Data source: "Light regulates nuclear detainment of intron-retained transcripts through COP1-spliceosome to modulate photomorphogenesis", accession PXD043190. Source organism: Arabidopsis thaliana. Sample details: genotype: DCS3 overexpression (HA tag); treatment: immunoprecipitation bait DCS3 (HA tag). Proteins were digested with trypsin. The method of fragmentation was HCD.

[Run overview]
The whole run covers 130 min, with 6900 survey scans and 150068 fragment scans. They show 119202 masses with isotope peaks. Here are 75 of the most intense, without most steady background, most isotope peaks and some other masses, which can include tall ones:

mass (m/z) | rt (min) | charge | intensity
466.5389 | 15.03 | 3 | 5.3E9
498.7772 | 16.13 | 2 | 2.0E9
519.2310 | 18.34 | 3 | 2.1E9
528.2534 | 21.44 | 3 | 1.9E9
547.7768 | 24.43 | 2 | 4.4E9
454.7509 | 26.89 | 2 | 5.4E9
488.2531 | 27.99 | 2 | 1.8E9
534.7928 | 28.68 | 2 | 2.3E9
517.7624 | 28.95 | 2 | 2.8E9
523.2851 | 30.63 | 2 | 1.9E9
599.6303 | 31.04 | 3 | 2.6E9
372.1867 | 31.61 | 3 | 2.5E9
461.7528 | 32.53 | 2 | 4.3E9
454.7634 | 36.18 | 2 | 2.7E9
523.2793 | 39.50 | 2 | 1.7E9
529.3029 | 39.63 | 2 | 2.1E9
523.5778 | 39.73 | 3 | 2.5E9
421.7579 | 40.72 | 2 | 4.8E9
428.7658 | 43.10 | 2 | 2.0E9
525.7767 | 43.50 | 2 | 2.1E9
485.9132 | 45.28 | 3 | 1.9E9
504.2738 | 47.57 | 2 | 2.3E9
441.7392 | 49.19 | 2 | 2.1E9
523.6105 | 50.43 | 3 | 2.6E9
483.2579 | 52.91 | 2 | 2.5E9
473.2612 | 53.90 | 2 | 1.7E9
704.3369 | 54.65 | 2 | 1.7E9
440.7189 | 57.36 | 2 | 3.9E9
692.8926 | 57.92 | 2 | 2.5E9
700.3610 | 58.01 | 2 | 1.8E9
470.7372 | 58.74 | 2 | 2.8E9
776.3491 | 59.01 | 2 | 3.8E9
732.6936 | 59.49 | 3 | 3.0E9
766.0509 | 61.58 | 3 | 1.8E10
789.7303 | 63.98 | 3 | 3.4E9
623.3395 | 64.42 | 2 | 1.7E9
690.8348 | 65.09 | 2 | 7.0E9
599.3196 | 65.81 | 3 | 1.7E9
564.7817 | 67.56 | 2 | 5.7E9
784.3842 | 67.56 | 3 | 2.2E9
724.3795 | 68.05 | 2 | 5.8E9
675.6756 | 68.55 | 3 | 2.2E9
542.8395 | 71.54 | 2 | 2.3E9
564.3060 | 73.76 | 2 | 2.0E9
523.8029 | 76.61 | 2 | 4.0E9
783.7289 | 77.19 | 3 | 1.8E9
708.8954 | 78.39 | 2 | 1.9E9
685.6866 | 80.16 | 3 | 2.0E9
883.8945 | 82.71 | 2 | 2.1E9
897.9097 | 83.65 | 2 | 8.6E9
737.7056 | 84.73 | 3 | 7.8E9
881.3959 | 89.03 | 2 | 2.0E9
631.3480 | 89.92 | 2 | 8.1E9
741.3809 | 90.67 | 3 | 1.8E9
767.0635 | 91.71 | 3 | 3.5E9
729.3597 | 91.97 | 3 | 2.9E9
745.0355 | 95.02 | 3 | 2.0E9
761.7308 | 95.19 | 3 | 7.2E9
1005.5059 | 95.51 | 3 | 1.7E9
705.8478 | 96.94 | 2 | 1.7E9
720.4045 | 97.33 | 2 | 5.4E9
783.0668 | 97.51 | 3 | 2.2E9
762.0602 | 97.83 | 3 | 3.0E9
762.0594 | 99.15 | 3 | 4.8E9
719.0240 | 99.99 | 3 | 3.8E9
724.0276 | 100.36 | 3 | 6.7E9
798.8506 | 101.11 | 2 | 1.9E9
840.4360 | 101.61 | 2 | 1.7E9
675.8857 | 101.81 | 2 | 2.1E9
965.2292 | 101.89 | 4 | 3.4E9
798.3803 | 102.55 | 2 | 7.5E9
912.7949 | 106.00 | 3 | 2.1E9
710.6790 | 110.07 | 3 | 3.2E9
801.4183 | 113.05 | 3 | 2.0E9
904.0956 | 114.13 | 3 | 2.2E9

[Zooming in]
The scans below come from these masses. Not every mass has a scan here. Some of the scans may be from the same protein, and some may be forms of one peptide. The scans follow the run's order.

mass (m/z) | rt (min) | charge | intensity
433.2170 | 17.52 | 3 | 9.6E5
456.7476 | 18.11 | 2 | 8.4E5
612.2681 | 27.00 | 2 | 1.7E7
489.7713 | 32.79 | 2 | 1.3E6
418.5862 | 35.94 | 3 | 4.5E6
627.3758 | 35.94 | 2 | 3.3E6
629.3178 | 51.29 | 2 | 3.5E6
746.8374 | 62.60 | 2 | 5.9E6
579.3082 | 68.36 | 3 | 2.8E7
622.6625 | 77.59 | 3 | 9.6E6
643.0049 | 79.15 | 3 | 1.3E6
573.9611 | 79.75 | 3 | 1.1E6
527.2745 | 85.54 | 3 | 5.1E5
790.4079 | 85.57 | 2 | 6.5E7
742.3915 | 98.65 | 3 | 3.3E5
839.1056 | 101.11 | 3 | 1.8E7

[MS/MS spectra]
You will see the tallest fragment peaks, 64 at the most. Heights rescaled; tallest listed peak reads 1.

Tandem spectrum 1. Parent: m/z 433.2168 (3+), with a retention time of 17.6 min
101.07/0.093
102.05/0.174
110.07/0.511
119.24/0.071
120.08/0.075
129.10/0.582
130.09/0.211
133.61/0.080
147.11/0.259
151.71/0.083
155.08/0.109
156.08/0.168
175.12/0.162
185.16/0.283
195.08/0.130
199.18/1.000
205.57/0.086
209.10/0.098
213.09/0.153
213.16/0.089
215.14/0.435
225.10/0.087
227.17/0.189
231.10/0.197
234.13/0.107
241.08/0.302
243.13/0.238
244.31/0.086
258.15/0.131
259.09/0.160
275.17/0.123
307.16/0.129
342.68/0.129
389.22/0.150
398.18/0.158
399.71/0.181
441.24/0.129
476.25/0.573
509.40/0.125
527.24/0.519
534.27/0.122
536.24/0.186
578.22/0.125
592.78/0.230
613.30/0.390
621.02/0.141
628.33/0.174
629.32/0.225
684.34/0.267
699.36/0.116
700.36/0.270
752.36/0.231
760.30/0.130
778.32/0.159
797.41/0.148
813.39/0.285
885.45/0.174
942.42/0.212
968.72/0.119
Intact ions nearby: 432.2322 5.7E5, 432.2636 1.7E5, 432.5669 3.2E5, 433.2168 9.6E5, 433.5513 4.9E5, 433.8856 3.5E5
Ion assignments:
| m/z | ion |
|---|---|
| 147.11 | y1 |
| 275.17 | y2 |
| 389.22 | y3 |
| 476.25 | y4 |
| 613.30 | y5 |
| 307.16 | y5^2 |
| 684.34 | y6 |
| 342.68 | y6^2 |
| 813.39 | y7 |
| 942.42 | y8 |
| 536.24 | y9^2 |
| 592.78 | y10^2 |
| 227.17 | b2 |
| 129.10 | y1-H2O |
| 130.09 | y1-NH3 |
| 258.15 | y2-NH3 |
| 398.18 | y7-H2O^2 |
| 527.24 | y9-H2O^2 |
| 199.18 | a2 |
| 209.10 | int AH |
| 215.14 | int LE-CO |
| 225.10 | int HS |
| 231.10 | int EE-CO |
| 241.08 | int EE-H2O |
| 243.13 | int LE |
| 259.09 | int EE |
| 101.07 | imm. Q |
| 102.05 | imm. E |
| 110.07 | imm. H |
Candidates, best first:
1) LLEEEAHSNQK - 99%
Source protein: Probable pre-mRNA-splicing factor ATP-dependent RNA helicase DEAH9 (At4g18465, F4JRJ6)

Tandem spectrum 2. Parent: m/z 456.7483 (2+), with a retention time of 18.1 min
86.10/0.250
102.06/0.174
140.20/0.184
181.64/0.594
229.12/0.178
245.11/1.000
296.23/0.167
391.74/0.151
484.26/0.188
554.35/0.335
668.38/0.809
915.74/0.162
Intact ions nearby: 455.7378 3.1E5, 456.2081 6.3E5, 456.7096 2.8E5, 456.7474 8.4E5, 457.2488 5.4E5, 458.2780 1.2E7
Ion assignments:
| m/z | ion |
|---|---|
| 245.11 | y2 |
| 554.35 | b5 |
| 668.38 | b6 |
| 102.06 | imm. E |
Candidates, best first:
1) RQAVVNPE - 65%
Source protein: Heat shock 70 kDa protein 6, chloroplastic (HSP70-6, Q9STW6) (or a close relative), if the peptide is right

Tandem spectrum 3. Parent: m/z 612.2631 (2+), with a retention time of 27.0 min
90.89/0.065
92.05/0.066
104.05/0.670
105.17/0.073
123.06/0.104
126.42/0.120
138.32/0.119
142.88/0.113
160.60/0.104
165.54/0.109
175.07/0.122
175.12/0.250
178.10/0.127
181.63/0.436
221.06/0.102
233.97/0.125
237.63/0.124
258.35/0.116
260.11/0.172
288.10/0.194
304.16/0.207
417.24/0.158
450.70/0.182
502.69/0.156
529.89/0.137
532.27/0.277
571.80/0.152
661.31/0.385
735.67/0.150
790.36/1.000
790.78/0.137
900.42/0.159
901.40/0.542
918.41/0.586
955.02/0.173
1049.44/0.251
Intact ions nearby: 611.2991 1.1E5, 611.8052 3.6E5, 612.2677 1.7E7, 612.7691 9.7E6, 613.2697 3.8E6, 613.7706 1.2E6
Ion assignments:
| m/z | ion |
|---|---|
| 175.12 | y1 |
| 304.16 | y2 |
| 417.24 | y3 |
| 532.27 | y4 |
| 661.31 | y5 |
| 790.36 | y6 |
| 918.41 | y7 |
| 1049.44 | y8 |
| 175.07 | b2 |
| 900.42 | y7-H2O |
| 901.40 | y7-NH3 |
| 450.70 | y7-H2O^2 |
| 288.10 | b3-H2O |
| 260.11 | int MQ |
| 104.05 | imm. M |
Candidates, best first:
1) SSMQEEDLER - 99%
Source protein: Small ribosomal subunit protein uS4m (RPS4, Q31708)

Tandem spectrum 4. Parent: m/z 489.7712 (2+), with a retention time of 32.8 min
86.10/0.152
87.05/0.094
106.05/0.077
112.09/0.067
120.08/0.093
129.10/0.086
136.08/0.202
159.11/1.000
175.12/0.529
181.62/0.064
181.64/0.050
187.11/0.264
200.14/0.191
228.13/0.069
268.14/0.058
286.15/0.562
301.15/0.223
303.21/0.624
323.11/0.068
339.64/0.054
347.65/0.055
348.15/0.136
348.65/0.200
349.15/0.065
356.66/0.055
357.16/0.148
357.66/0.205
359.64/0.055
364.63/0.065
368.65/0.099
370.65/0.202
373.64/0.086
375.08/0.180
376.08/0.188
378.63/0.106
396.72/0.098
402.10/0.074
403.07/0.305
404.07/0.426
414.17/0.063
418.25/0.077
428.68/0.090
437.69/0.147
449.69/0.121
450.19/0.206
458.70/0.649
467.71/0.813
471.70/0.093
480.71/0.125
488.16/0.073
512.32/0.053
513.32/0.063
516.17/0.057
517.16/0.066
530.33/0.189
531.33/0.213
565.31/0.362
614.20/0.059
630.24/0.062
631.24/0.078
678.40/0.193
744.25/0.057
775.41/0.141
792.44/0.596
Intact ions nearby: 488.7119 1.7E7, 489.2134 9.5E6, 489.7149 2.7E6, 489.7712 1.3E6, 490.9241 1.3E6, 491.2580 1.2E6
Ion assignments:
| m/z | ion |
|---|---|
| 175.12 | y1 |
| 303.21 | y2 |
| 418.25 | y3 |
| 531.33 | y4 |
| 678.40 | y5 |
| 301.15 | b3 |
| 513.32 | y4-H2O |
| 775.41 | y6-H2O |
| 86.10 | imm. L/I |
| 112.09 | imm. R-NH3 |
| 120.08 | imm. F |
Candidates, best first:
1) GKDFLDKR - 70%
Source protein: Arabidopsis retrotransposon Orf1 C-terminal domain-containing protein (C24_LOCUS3549, A0A5S9WM77), if the peptide is right

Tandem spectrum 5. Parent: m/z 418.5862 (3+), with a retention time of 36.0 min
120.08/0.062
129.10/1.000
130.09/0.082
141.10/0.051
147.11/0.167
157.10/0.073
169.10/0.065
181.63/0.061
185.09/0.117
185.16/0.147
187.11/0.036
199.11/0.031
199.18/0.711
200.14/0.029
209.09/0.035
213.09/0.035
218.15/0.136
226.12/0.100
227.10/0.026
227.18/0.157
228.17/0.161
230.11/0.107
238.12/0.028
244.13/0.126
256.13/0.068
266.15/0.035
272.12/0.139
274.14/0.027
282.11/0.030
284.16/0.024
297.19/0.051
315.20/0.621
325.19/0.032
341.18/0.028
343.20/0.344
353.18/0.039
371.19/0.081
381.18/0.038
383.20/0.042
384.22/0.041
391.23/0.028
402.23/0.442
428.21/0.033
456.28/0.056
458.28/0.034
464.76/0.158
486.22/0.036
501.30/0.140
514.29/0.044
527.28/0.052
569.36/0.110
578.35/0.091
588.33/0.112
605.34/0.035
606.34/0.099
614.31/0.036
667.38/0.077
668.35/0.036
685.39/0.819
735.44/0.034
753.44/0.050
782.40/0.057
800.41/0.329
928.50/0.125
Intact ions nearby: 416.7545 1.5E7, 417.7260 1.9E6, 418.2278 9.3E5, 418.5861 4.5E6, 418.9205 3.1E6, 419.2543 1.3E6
Ion assignments:
| m/z | ion |
|---|---|
| 147.11 | y1 |
| 218.15 | y2 |
| 315.20 | y3 |
| 402.23 | y4 |
| 501.30 | y5 |
| 588.33 | y6 |
| 685.39 | y7 |
| 343.20 | y7^2 |
| 800.41 | y8 |
| 928.50 | y9 |
| 464.76 | y9^2 |
| 514.29 | y10^2 |
| 227.18 | b2 |
| 569.36 | b5 |
| 753.44 | b7 |
| 129.10 | y1-H2O |
| 130.09 | y1-NH3 |
| 200.14 | y2-H2O |
| 297.19 | y3-H2O |
| 384.22 | y4-H2O |
| 667.38 | y7-H2O |
| 782.40 | y8-H2O |
| 735.44 | b7-H2O |
| 199.18 | a2 |
| 141.10 | int PA-CO |
| 157.10 | int PS-CO |
| 169.10 | int PA |
| 185.09 | int PS |
| 187.11 | int SV |
| 213.09 | int DP |
| 228.17 | int VK |
| 238.12 | int SPA-H2O |
| 244.13 | int KD |
| 256.13 | int SPA |
| 266.15 | int PSV-H2O |
| 274.14 | int SVS |
| 284.16 | int PSV |
| 341.18 | int KDP |
| 371.19 | int PSVS |
| 428.21 | int KDPS |
| 456.28 | int IVKD |
Candidates, best first:
1) LIVKDPSVSPAK - 99%
Source protein: Chlorophyllase-1 (CLH1, O22527)

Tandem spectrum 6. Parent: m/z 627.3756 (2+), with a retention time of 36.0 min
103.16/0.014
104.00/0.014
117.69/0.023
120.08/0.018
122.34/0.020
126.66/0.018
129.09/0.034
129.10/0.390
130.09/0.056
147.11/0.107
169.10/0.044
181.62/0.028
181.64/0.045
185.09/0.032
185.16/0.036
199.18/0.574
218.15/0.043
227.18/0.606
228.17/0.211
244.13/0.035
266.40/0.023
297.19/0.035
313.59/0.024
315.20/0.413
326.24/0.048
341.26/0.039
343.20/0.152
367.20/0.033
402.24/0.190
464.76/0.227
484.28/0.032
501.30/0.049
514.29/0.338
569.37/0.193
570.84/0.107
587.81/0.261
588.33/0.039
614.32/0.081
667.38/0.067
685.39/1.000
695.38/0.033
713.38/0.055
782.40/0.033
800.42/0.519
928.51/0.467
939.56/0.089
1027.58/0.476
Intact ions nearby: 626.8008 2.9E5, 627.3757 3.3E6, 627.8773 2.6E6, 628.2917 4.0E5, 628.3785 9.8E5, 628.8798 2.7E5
Same neutral mass as scan 5, in a different charge state and at about the same time. The peaks in common include that scan's y5, y6, y7, y7^2, y8, y9, y9^2 and y10^2.
Ion assignments:
| m/z | ion |
|---|---|
| 147.11 | y1 |
| 218.15 | y2 |
| 315.20 | y3 |
| 402.24 | y4 |
| 501.30 | y5 |
| 588.33 | y6 |
| 685.39 | y7 |
| 343.20 | y7^2 |
| 800.42 | y8 |
| 928.51 | y9 |
| 464.76 | y9^2 |
| 1027.58 | y10 |
| 514.29 | y10^2 |
| 570.84 | y11^2 |
| 227.18 | b2 |
| 326.24 | b3 |
| 569.37 | b5 |
| 939.56 | b9 |
| 129.10 | y1-H2O |
| 130.09 | y1-NH3 |
| 297.19 | y3-H2O |
| 667.38 | y7-H2O |
| 782.40 | y8-H2O |
| 199.18 | a2 |
| 169.10 | int PA |
| 185.09 | int PS |
| 228.17 | int VK |
| 244.13 | int KD |
| 341.26 | int IVK |
Candidates, best first:
1) LIVKDPSVSPAK - 99%
Source protein: Chlorophyllase-1 (CLH1, O22527)

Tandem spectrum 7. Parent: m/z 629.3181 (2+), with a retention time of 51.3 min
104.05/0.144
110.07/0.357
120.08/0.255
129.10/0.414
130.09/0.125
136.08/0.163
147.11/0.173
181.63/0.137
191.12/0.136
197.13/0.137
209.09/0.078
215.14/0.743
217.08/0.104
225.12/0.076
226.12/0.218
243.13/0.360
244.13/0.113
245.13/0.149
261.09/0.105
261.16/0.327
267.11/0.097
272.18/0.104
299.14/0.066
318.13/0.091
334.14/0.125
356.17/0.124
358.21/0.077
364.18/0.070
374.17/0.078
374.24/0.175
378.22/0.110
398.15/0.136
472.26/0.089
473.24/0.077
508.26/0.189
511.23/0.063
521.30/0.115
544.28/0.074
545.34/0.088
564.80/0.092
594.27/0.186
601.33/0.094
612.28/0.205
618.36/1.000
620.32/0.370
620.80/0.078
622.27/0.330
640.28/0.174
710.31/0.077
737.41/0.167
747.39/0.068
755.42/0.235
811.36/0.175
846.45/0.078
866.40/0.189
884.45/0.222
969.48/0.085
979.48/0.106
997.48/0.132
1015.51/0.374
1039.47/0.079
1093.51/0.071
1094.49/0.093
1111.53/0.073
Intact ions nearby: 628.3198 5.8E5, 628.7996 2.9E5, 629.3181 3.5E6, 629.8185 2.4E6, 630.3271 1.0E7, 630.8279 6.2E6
Ion assignments:
| m/z | ion |
|---|---|
| 147.11 | y1 |
| 261.16 | y2 |
| 374.24 | y3 |
| 521.30 | y4 |
| 618.36 | y5 |
| 755.42 | y6 |
| 378.22 | y6^2 |
| 884.45 | y7 |
| 1015.51 | y8 |
| 508.26 | y8^2 |
| 564.80 | y9^2 |
| 243.13 | b2 |
| 374.17 | b3 |
| 640.28 | b5 |
| 997.48 | b8 |
| 1111.53 | b9 |
| 129.10 | y1-H2O |
| 130.09 | y1-NH3 |
| 244.13 | y2-NH3 |
| 601.33 | y5-NH3 |
| 225.12 | b2-H2O |
| 356.17 | b3-H2O |
| 622.27 | b5-H2O |
| 866.40 | b7-H2O |
| 979.48 | b8-H2O |
| 1093.51 | b9-H2O |
| 1094.49 | b9-NH3 |
| 215.14 | a2 |
| 612.28 | a5 |
| 969.48 | a8 |
| 620.32 | p-H2O^2 |
| 620.80 | p-NH3^2 |
| 245.13 | int PF |
| 261.09 | int ME |
| 267.11 | int EH |
| 358.21 | int PFL |
| 398.15 | int MEH |
| 472.26 | int PFLN |
| 511.23 | int LMEH |
| 104.05 | imm. M |
| 110.07 | imm. H |
| 120.08 | imm. F |
Candidates, best first:
1) ELMEHPFLNK - 99%
Source protein: Mitogen-activated protein kinase kinase 2 (MKK2, Q9S7U9)

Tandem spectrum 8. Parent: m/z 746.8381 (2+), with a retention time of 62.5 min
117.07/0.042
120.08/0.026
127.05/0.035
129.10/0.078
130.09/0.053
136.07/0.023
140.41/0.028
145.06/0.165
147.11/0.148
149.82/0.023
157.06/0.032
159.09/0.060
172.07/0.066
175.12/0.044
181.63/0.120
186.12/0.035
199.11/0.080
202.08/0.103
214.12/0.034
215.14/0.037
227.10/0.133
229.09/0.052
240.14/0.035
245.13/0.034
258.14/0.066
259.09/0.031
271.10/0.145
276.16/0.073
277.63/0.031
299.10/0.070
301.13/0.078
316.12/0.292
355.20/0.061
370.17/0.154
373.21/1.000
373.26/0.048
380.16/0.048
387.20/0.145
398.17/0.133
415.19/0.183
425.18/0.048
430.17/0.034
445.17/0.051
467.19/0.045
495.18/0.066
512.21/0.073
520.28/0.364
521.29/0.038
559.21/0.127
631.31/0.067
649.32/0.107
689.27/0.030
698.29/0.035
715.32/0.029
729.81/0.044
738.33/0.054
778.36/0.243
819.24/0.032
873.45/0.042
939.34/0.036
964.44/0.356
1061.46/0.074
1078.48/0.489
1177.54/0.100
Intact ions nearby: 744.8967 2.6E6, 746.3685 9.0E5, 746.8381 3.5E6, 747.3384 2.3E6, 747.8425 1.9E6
Ion assignments:
| m/z | ion |
|---|---|
| 147.11 | y1 |
| 276.16 | y2 |
| 373.21 | y3 |
| 520.28 | y4 |
| 649.32 | y5 |
| 778.36 | y6 |
| 964.44 | y7 |
| 1078.48 | y8 |
| 1177.54 | y9 |
| 145.06 | b2 |
| 202.08 | b3 |
| 316.12 | b4 |
| 415.19 | b5 |
| 715.32 | b7 |
| 129.10 | y1-H2O |
| 130.09 | y1-NH3 |
| 258.14 | y2-H2O |
| 355.20 | y3-H2O |
| 631.31 | y5-H2O |
| 1061.46 | y8-NH3 |
| 127.05 | b2-H2O |
| 299.10 | b4-NH3 |
| 398.17 | b5-NH3 |
| 512.21 | b6-NH3 |
| 698.29 | b7-NH3 |
| 117.07 | a2 |
| 387.20 | a5 |
| 738.33 | p-NH3^2 |
| 172.07 | int GN |
| 186.12 | int NV-CO |
| 199.11 | int PE-CO |
| 214.12 | int NV |
| 227.10 | int PE |
| 229.09 | int GGN |
| 245.13 | int FP |
| 259.09 | int EE |
| 301.13 | int NW |
| 430.17 | int NWE |
| 445.17 | int WEE |
| 559.21 | int NWEE |
| 120.08 | imm. F |
| 159.09 | imm. W |
Candidates, best first:
1) SGGNVNWEEFPEK - 99%
Source protein: Alpha-glucan phosphorylase 1 (PHS1, Q9LIB2)

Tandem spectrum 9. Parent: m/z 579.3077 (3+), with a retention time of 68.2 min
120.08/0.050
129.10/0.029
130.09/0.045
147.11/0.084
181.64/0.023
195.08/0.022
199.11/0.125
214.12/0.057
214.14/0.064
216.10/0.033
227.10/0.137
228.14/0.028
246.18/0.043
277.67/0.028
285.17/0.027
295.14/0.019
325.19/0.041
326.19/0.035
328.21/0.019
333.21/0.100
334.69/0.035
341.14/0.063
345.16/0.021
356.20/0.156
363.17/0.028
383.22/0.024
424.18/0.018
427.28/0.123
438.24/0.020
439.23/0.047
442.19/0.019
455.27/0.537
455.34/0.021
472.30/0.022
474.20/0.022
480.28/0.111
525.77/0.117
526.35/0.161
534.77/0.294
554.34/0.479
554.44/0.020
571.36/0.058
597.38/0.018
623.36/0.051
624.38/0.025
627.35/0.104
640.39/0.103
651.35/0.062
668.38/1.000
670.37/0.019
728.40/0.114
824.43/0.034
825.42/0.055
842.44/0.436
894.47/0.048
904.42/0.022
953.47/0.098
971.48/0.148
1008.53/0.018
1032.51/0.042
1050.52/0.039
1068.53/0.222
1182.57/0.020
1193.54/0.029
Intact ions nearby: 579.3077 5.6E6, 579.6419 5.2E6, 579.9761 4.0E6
Ion assignments:
| m/z | ion |
|---|---|
| 147.11 | y1 |
| 246.18 | y2 |
| 333.21 | y3 |
| 480.28 | y4 |
| 627.35 | y5 |
| 728.40 | y6 |
| 842.44 | y7 |
| 971.48 | y8 |
| 1068.53 | y9 |
| 534.77 | y9^2 |
| 1182.57 | y10 |
| 285.17 | b2 |
| 356.20 | b3 |
| 455.27 | b4 |
| 228.14 | b4^2 |
| 554.34 | b5 |
| 277.67 | b5^2 |
| 668.38 | b6 |
| 334.69 | b6^2 |
| 383.22 | b7^2 |
| 894.47 | b8 |
| 129.10 | y1-H2O |
| 130.09 | y1-NH3 |
| 824.43 | y7-H2O |
| 825.42 | y7-NH3 |
| 953.47 | y8-H2O |
| 1050.52 | y9-H2O |
| 525.77 | y9-H2O^2 |
| 438.24 | b4-NH3 |
| 651.35 | b6-NH3 |
| 439.23 | b8-NH3^2 |
| 328.21 | a3 |
| 427.28 | a4 |
| 526.35 | a5 |
| 640.39 | a6 |
| 199.11 | int PE-CO |
| 214.12 | int VN |
| 216.10 | int NT |
| 227.10 | int PE |
| 295.14 | int FF |
| 341.14 | int NPE |
| 345.16 | int NTF-H2O |
| 363.17 | int NTF |
| 442.19 | int PENT |
| 120.08 | imm. F |
Candidates, best first:
1) RQAVVNPENTFFSVK - 99%
Source protein: Heat shock 70 kDa protein 6, chloroplastic (HSP70-6, Q9STW6) (or a close relative)

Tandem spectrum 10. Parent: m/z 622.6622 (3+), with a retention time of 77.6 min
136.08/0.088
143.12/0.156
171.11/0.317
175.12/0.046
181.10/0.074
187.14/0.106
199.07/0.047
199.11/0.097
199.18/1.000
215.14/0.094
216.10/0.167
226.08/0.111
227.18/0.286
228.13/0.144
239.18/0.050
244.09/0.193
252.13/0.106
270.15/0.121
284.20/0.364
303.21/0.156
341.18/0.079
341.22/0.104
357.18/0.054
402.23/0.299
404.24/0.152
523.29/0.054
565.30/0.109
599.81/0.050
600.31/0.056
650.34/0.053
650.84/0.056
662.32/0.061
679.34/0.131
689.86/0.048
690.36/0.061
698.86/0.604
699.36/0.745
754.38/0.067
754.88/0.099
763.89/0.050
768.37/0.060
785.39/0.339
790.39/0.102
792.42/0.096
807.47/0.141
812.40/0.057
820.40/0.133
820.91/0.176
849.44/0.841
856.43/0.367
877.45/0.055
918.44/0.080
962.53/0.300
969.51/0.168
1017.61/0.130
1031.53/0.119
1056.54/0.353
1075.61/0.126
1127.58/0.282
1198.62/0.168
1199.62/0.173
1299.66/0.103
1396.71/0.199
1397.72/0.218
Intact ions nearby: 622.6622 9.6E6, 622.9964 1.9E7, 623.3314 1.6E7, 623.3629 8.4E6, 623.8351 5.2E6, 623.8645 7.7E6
Ion assignments:
| m/z | ion |
|---|---|
| 303.21 | y2 |
| 565.30 | y4 |
| 785.39 | y6 |
| 856.43 | y7 |
| 969.51 | y8 |
| 1056.54 | y9 |
| 1127.58 | y10 |
| 1198.62 | y11 |
| 599.81 | y11^2 |
| 1299.66 | y12 |
| 650.34 | y12^2 |
| 1396.71 | y13 |
| 698.86 | y13^2 |
| 820.40 | y15^2 |
| 227.18 | b2 |
| 341.22 | b3 |
| 768.37 | y6-NH3 |
| 689.86 | y13-H2O^2 |
| 754.38 | y14-H2O^2 |
| 792.42 | b8-H2O |
| 199.18 | a2 |
| 181.10 | int PT-H2O |
| 199.11 | int PT |
| 216.10 | int NE-CO |
| 226.08 | int NE-H2O |
| 228.13 | int IN |
| 244.09 | int NE |
| 252.13 | int PTA-H2O |
| 270.15 | int PTA |
| 341.18 | int PTAA |
| 357.18 | int INE |
| 136.08 | imm. Y |
| 600.31 | y11^2 M+1 |
| 650.84 | y12^2 M+1 |
| 690.36 | y13-H2O^2 M+1 |
| 699.36 | y13^2 M+1 |
| 754.88 | y14-H2O^2 M+1 |
| 820.91 | y15^2 M+1 |
| 1199.62 | y11 M+1 |
| 1397.72 | y13 M+1 |
Candidates, best first:
1) IINEPTAASLAYGFDRK - 99%
Source protein: Heat shock 70 kDa protein 6, chloroplastic (HSP70-6, Q9STW6)
Probable co-eluting peptide: AVLIGINYPGTK, 2+, precursor 623.36. Ions: b2 171.11, b3 284.20, y4 402.23, y6 679.34, y8 849.44, y9 962.53, y10 1075.61

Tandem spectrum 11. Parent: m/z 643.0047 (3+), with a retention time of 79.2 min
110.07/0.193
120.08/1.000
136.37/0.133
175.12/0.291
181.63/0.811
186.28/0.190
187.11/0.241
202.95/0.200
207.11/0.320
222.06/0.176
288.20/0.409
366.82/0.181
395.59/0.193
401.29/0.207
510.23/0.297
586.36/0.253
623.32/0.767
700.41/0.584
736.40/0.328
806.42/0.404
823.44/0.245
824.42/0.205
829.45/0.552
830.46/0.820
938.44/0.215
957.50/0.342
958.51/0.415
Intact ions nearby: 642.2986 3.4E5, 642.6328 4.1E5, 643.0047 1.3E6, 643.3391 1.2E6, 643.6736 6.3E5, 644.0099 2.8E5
Ion assignments:
| m/z | ion |
|---|---|
| 175.12 | y1 |
| 288.20 | y2 |
| 401.29 | y3 |
| 586.36 | y5 |
| 700.41 | y6 |
| 829.45 | y7 |
| 957.50 | y8 |
| 510.23 | b5 |
| 623.32 | b6 |
| 736.40 | b7 |
| 823.44 | b8 |
| 110.07 | imm. H |
| 120.08 | imm. F |
| 958.51 | y8 M+1 |
Candidates, best first:
1) LSHGDIISFQENNAIIR - 99%
Source protein: Small ribosomal subunit protein uS4m (RPS4, Q31708)

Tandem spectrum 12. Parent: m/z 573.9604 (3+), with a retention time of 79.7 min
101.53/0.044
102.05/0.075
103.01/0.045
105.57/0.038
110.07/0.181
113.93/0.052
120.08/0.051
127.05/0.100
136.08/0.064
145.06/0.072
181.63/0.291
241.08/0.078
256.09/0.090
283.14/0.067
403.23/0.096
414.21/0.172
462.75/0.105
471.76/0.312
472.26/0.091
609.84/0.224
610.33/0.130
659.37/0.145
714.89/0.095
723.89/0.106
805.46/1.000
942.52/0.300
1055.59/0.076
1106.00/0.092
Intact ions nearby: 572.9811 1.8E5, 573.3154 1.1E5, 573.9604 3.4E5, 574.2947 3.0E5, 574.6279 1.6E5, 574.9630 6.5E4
Ion assignments:
| m/z | ion |
|---|---|
| 805.46 | y7 |
| 403.23 | y7^2 |
| 942.52 | y8 |
| 471.76 | y8^2 |
| 1055.59 | y9 |
| 609.84 | y10^2 |
| 659.37 | y11^2 |
| 723.89 | y12^2 |
| 145.06 | b2 |
| 462.75 | y8-H2O^2 |
| 714.89 | y12-H2O^2 |
| 127.05 | b2-H2O |
| 256.09 | b3-H2O |
| 414.21 | int YIH |
| 102.05 | imm. E |
| 110.07 | imm. H |
| 120.08 | imm. F |
| 136.08 | imm. Y |
Candidates, best first:
1) GSEEVYIHPSSVLFR - 99%
Source protein: Probable pre-mRNA-splicing factor ATP-dependent RNA helicase DEAH9 (At4g18465, F4JRJ6)

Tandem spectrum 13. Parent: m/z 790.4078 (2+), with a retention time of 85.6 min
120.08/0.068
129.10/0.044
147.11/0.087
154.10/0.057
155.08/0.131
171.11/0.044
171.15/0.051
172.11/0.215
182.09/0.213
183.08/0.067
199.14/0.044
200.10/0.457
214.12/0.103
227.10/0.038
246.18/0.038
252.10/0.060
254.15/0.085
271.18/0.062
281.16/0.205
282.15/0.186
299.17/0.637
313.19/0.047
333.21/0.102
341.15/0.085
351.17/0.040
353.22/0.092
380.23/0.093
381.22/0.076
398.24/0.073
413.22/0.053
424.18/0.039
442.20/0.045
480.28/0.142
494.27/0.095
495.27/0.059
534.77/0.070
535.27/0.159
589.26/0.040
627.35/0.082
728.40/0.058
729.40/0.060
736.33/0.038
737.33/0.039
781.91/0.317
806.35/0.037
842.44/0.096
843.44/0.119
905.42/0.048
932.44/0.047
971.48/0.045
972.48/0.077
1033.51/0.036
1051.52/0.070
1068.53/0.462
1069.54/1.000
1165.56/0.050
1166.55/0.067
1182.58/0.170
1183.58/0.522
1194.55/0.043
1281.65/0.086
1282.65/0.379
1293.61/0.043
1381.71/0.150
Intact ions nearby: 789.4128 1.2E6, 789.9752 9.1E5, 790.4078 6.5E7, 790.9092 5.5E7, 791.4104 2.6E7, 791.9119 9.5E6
Relative to scan 9, this peptide measures about 156.10 Da lighter. The peaks in common include scan 9's y4, y5, y6, y7, y8, y9, y9^2 and y10. Shifted by that mass: that scan's b3 to 200.10 (b2 here), b4 to 299.17 (b3 here), b5 to 398.24 (b4 here).
Ion assignments:
| m/z | ion |
|---|---|
| 147.11 | y1 |
| 246.18 | y2 |
| 333.21 | y3 |
| 480.28 | y4 |
| 627.35 | y5 |
| 728.40 | y6 |
| 842.44 | y7 |
| 971.48 | y8 |
| 1068.53 | y9 |
| 534.77 | y9^2 |
| 1182.58 | y10 |
| 1281.65 | y11 |
| 200.10 | b2 |
| 299.17 | b3 |
| 398.24 | b4 |
| 129.10 | y1-H2O |
| 413.22 | y7-NH3^2 |
| 1165.56 | y10-NH3 |
| 182.09 | b2-H2O |
| 183.08 | b2-NH3 |
| 281.16 | b3-H2O |
| 282.15 | b3-NH3 |
| 380.23 | b4-H2O |
| 494.27 | b5-H2O |
| 172.11 | a2 |
| 271.18 | a3 |
| 171.11 | int AV |
| 171.15 | int VV-CO |
| 199.14 | int VV |
| 214.12 | int VN |
| 227.10 | int PE |
| 313.19 | int VVN |
| 341.15 | int NPE |
| 442.20 | int PENT |
| 589.26 | int PENTF |
| 736.33 | int PENTFF |
| 120.08 | imm. F |
Candidates, best first:
1) QAVVNPENTFFSVK - 99%
Source protein: Heat shock 70 kDa protein 6, chloroplastic (HSP70-6, Q9STW6) (or a close relative)

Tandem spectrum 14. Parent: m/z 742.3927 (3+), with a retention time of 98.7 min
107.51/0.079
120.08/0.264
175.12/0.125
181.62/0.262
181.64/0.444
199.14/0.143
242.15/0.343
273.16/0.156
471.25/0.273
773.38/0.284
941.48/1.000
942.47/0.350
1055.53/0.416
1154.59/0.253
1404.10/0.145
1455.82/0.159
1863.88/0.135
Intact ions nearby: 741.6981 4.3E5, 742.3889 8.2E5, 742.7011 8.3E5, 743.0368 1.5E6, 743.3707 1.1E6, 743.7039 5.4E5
Ion assignments:
| m/z | ion |
|---|---|
| 175.12 | y1 |
| 773.38 | y6 |
| 941.48 | y8 |
| 471.25 | y8^2 |
| 1055.53 | y9 |
| 1154.59 | y10 |
| 242.15 | b2 |
| 120.08 | imm. F |
Candidates, best first:
1) LQLALQEFQVNPANQNLER - 90%
Source protein: Septin and tuftelin-interacting protein 1 homolog 1 (STIPL1, Q9SHG6)

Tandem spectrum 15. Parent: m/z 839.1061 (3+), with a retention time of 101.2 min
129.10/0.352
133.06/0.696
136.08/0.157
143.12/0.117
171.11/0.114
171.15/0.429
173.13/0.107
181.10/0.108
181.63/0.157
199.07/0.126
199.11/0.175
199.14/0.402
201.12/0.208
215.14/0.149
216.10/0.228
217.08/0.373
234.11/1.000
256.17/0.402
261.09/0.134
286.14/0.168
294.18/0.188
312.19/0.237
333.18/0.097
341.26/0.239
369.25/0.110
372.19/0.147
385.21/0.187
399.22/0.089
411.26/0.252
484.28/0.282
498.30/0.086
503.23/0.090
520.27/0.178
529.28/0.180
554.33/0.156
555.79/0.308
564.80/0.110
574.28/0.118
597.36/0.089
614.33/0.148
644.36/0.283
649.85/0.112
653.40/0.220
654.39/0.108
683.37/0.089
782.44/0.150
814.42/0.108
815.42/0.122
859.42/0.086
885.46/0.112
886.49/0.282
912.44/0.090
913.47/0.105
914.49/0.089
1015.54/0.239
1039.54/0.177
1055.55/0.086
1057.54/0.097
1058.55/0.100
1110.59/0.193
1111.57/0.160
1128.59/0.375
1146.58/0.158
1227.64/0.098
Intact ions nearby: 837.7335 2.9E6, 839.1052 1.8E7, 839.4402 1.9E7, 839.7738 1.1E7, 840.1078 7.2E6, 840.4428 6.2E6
Ion assignments:
| m/z | ion |
|---|---|
| 133.06 | y1 |
| 234.11 | y2 |
| 333.18 | y3 |
| 644.36 | y6 |
| 886.49 | y9 |
| 1015.54 | y10 |
| 1146.58 | y11 |
| 199.14 | b2 |
| 256.17 | b3 |
| 369.25 | b4 |
| 484.28 | b5 |
| 597.36 | b6 |
| 1057.54 | b11 |
| 1128.59 | b12 |
| 1227.64 | b13 |
| 216.10 | y2-H2O |
| 217.08 | y2-NH3 |
| 1039.54 | b11-H2O |
| 1110.59 | b12-H2O |
| 1111.57 | b12-NH3 |
| 171.15 | a2 |
| 341.26 | a4 |
| 143.12 | int GI-CO |
| 171.11 | int GI |
| 173.13 | int VT-CO |
| 181.10 | int PT-H2O |
| 199.11 | int PT |
| 201.12 | int VT |
| 215.14 | int TI |
| 261.09 | int ME |
| 286.14 | int GID |
| 294.18 | int PTI-H2O |
| 312.19 | int PTI |
| 372.19 | int NSAV |
| 385.21 | int VGID |
| 399.22 | int GIDL |
| 411.26 | int PTIV |
| 1058.55 | b11 M+1 |
Candidates, best first:
1) VVGIDLGTTNSAVAAMEGGKPTIVTN - 99%
Source protein: Heat shock 70 kDa protein 6, chloroplastic (HSP70-6, Q9STW6) (or a close relative)

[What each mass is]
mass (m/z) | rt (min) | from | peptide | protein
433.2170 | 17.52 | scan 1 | LLEEEAHSNQK | At4g18465
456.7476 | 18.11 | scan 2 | RQAVVNPE (uncertain) | HSP70-6 (or a close relative), if the peptide is right
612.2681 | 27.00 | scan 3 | SSMQEEDLER | RPS4
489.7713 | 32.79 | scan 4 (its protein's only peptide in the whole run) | GKDFLDKR (uncertain) | Arabidopsis retrotransposon Orf1 C-terminal domain-containing protein (A0A5S9WM77), if the peptide is right (rests on one peptide)
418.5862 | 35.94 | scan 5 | LIVKDPSVSPAK | CLH1
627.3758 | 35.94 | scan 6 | LIVKDPSVSPAK | CLH1
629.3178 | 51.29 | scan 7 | ELMEHPFLNK | MKK2
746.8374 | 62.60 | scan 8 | SGGNVNWEEFPEK | PHS1
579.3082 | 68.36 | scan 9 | RQAVVNPENTFFSVK | HSP70-6 (or a close relative)
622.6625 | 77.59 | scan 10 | IINEPTAASLAYGFDRK | HSP70-6
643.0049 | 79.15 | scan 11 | LSHGDIISFQENNAIIR | RPS4
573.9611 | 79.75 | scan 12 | GSEEVYIHPSSVLFR | At4g18465
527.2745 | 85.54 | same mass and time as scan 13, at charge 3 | QAVVNPENTFFSVK | HSP70-6 (or a close relative)
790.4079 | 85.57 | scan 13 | QAVVNPENTFFSVK | HSP70-6 (or a close relative)
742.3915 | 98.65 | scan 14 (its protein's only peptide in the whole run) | LQLALQEFQVNPANQNLER | STIPL1 (rests on one peptide)
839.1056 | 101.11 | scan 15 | VVGIDLGTTNSAVAAMEGGKPTIVTN | HSP70-6 (or a close relative)

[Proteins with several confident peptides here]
- Scans 1 and 12: 2 peptides of Probable pre-mRNA-splicing factor ATP-dependent RNA helicase DEAH9 (At4g18465, F4JRJ6). These scans cover residues 294-304 and 634-648 of its 695 residues.
- Scans 3 and 11: 2 peptides of Small ribosomal subunit protein uS4m (RPS4, Q31708). These scans cover residues 146-162 and 222-231 of its 362 residues.
- Scans 9, 10, 13 and 15: 4 peptides of Heat shock 70 kDa protein 6, chloroplastic (HSP70-6, Q9STW6). These scans cover residues 80-105, 132-146 and 244-260 of its 718 residues. 3 of the peptides could also come from a close relative. Scan 2 may belong here too.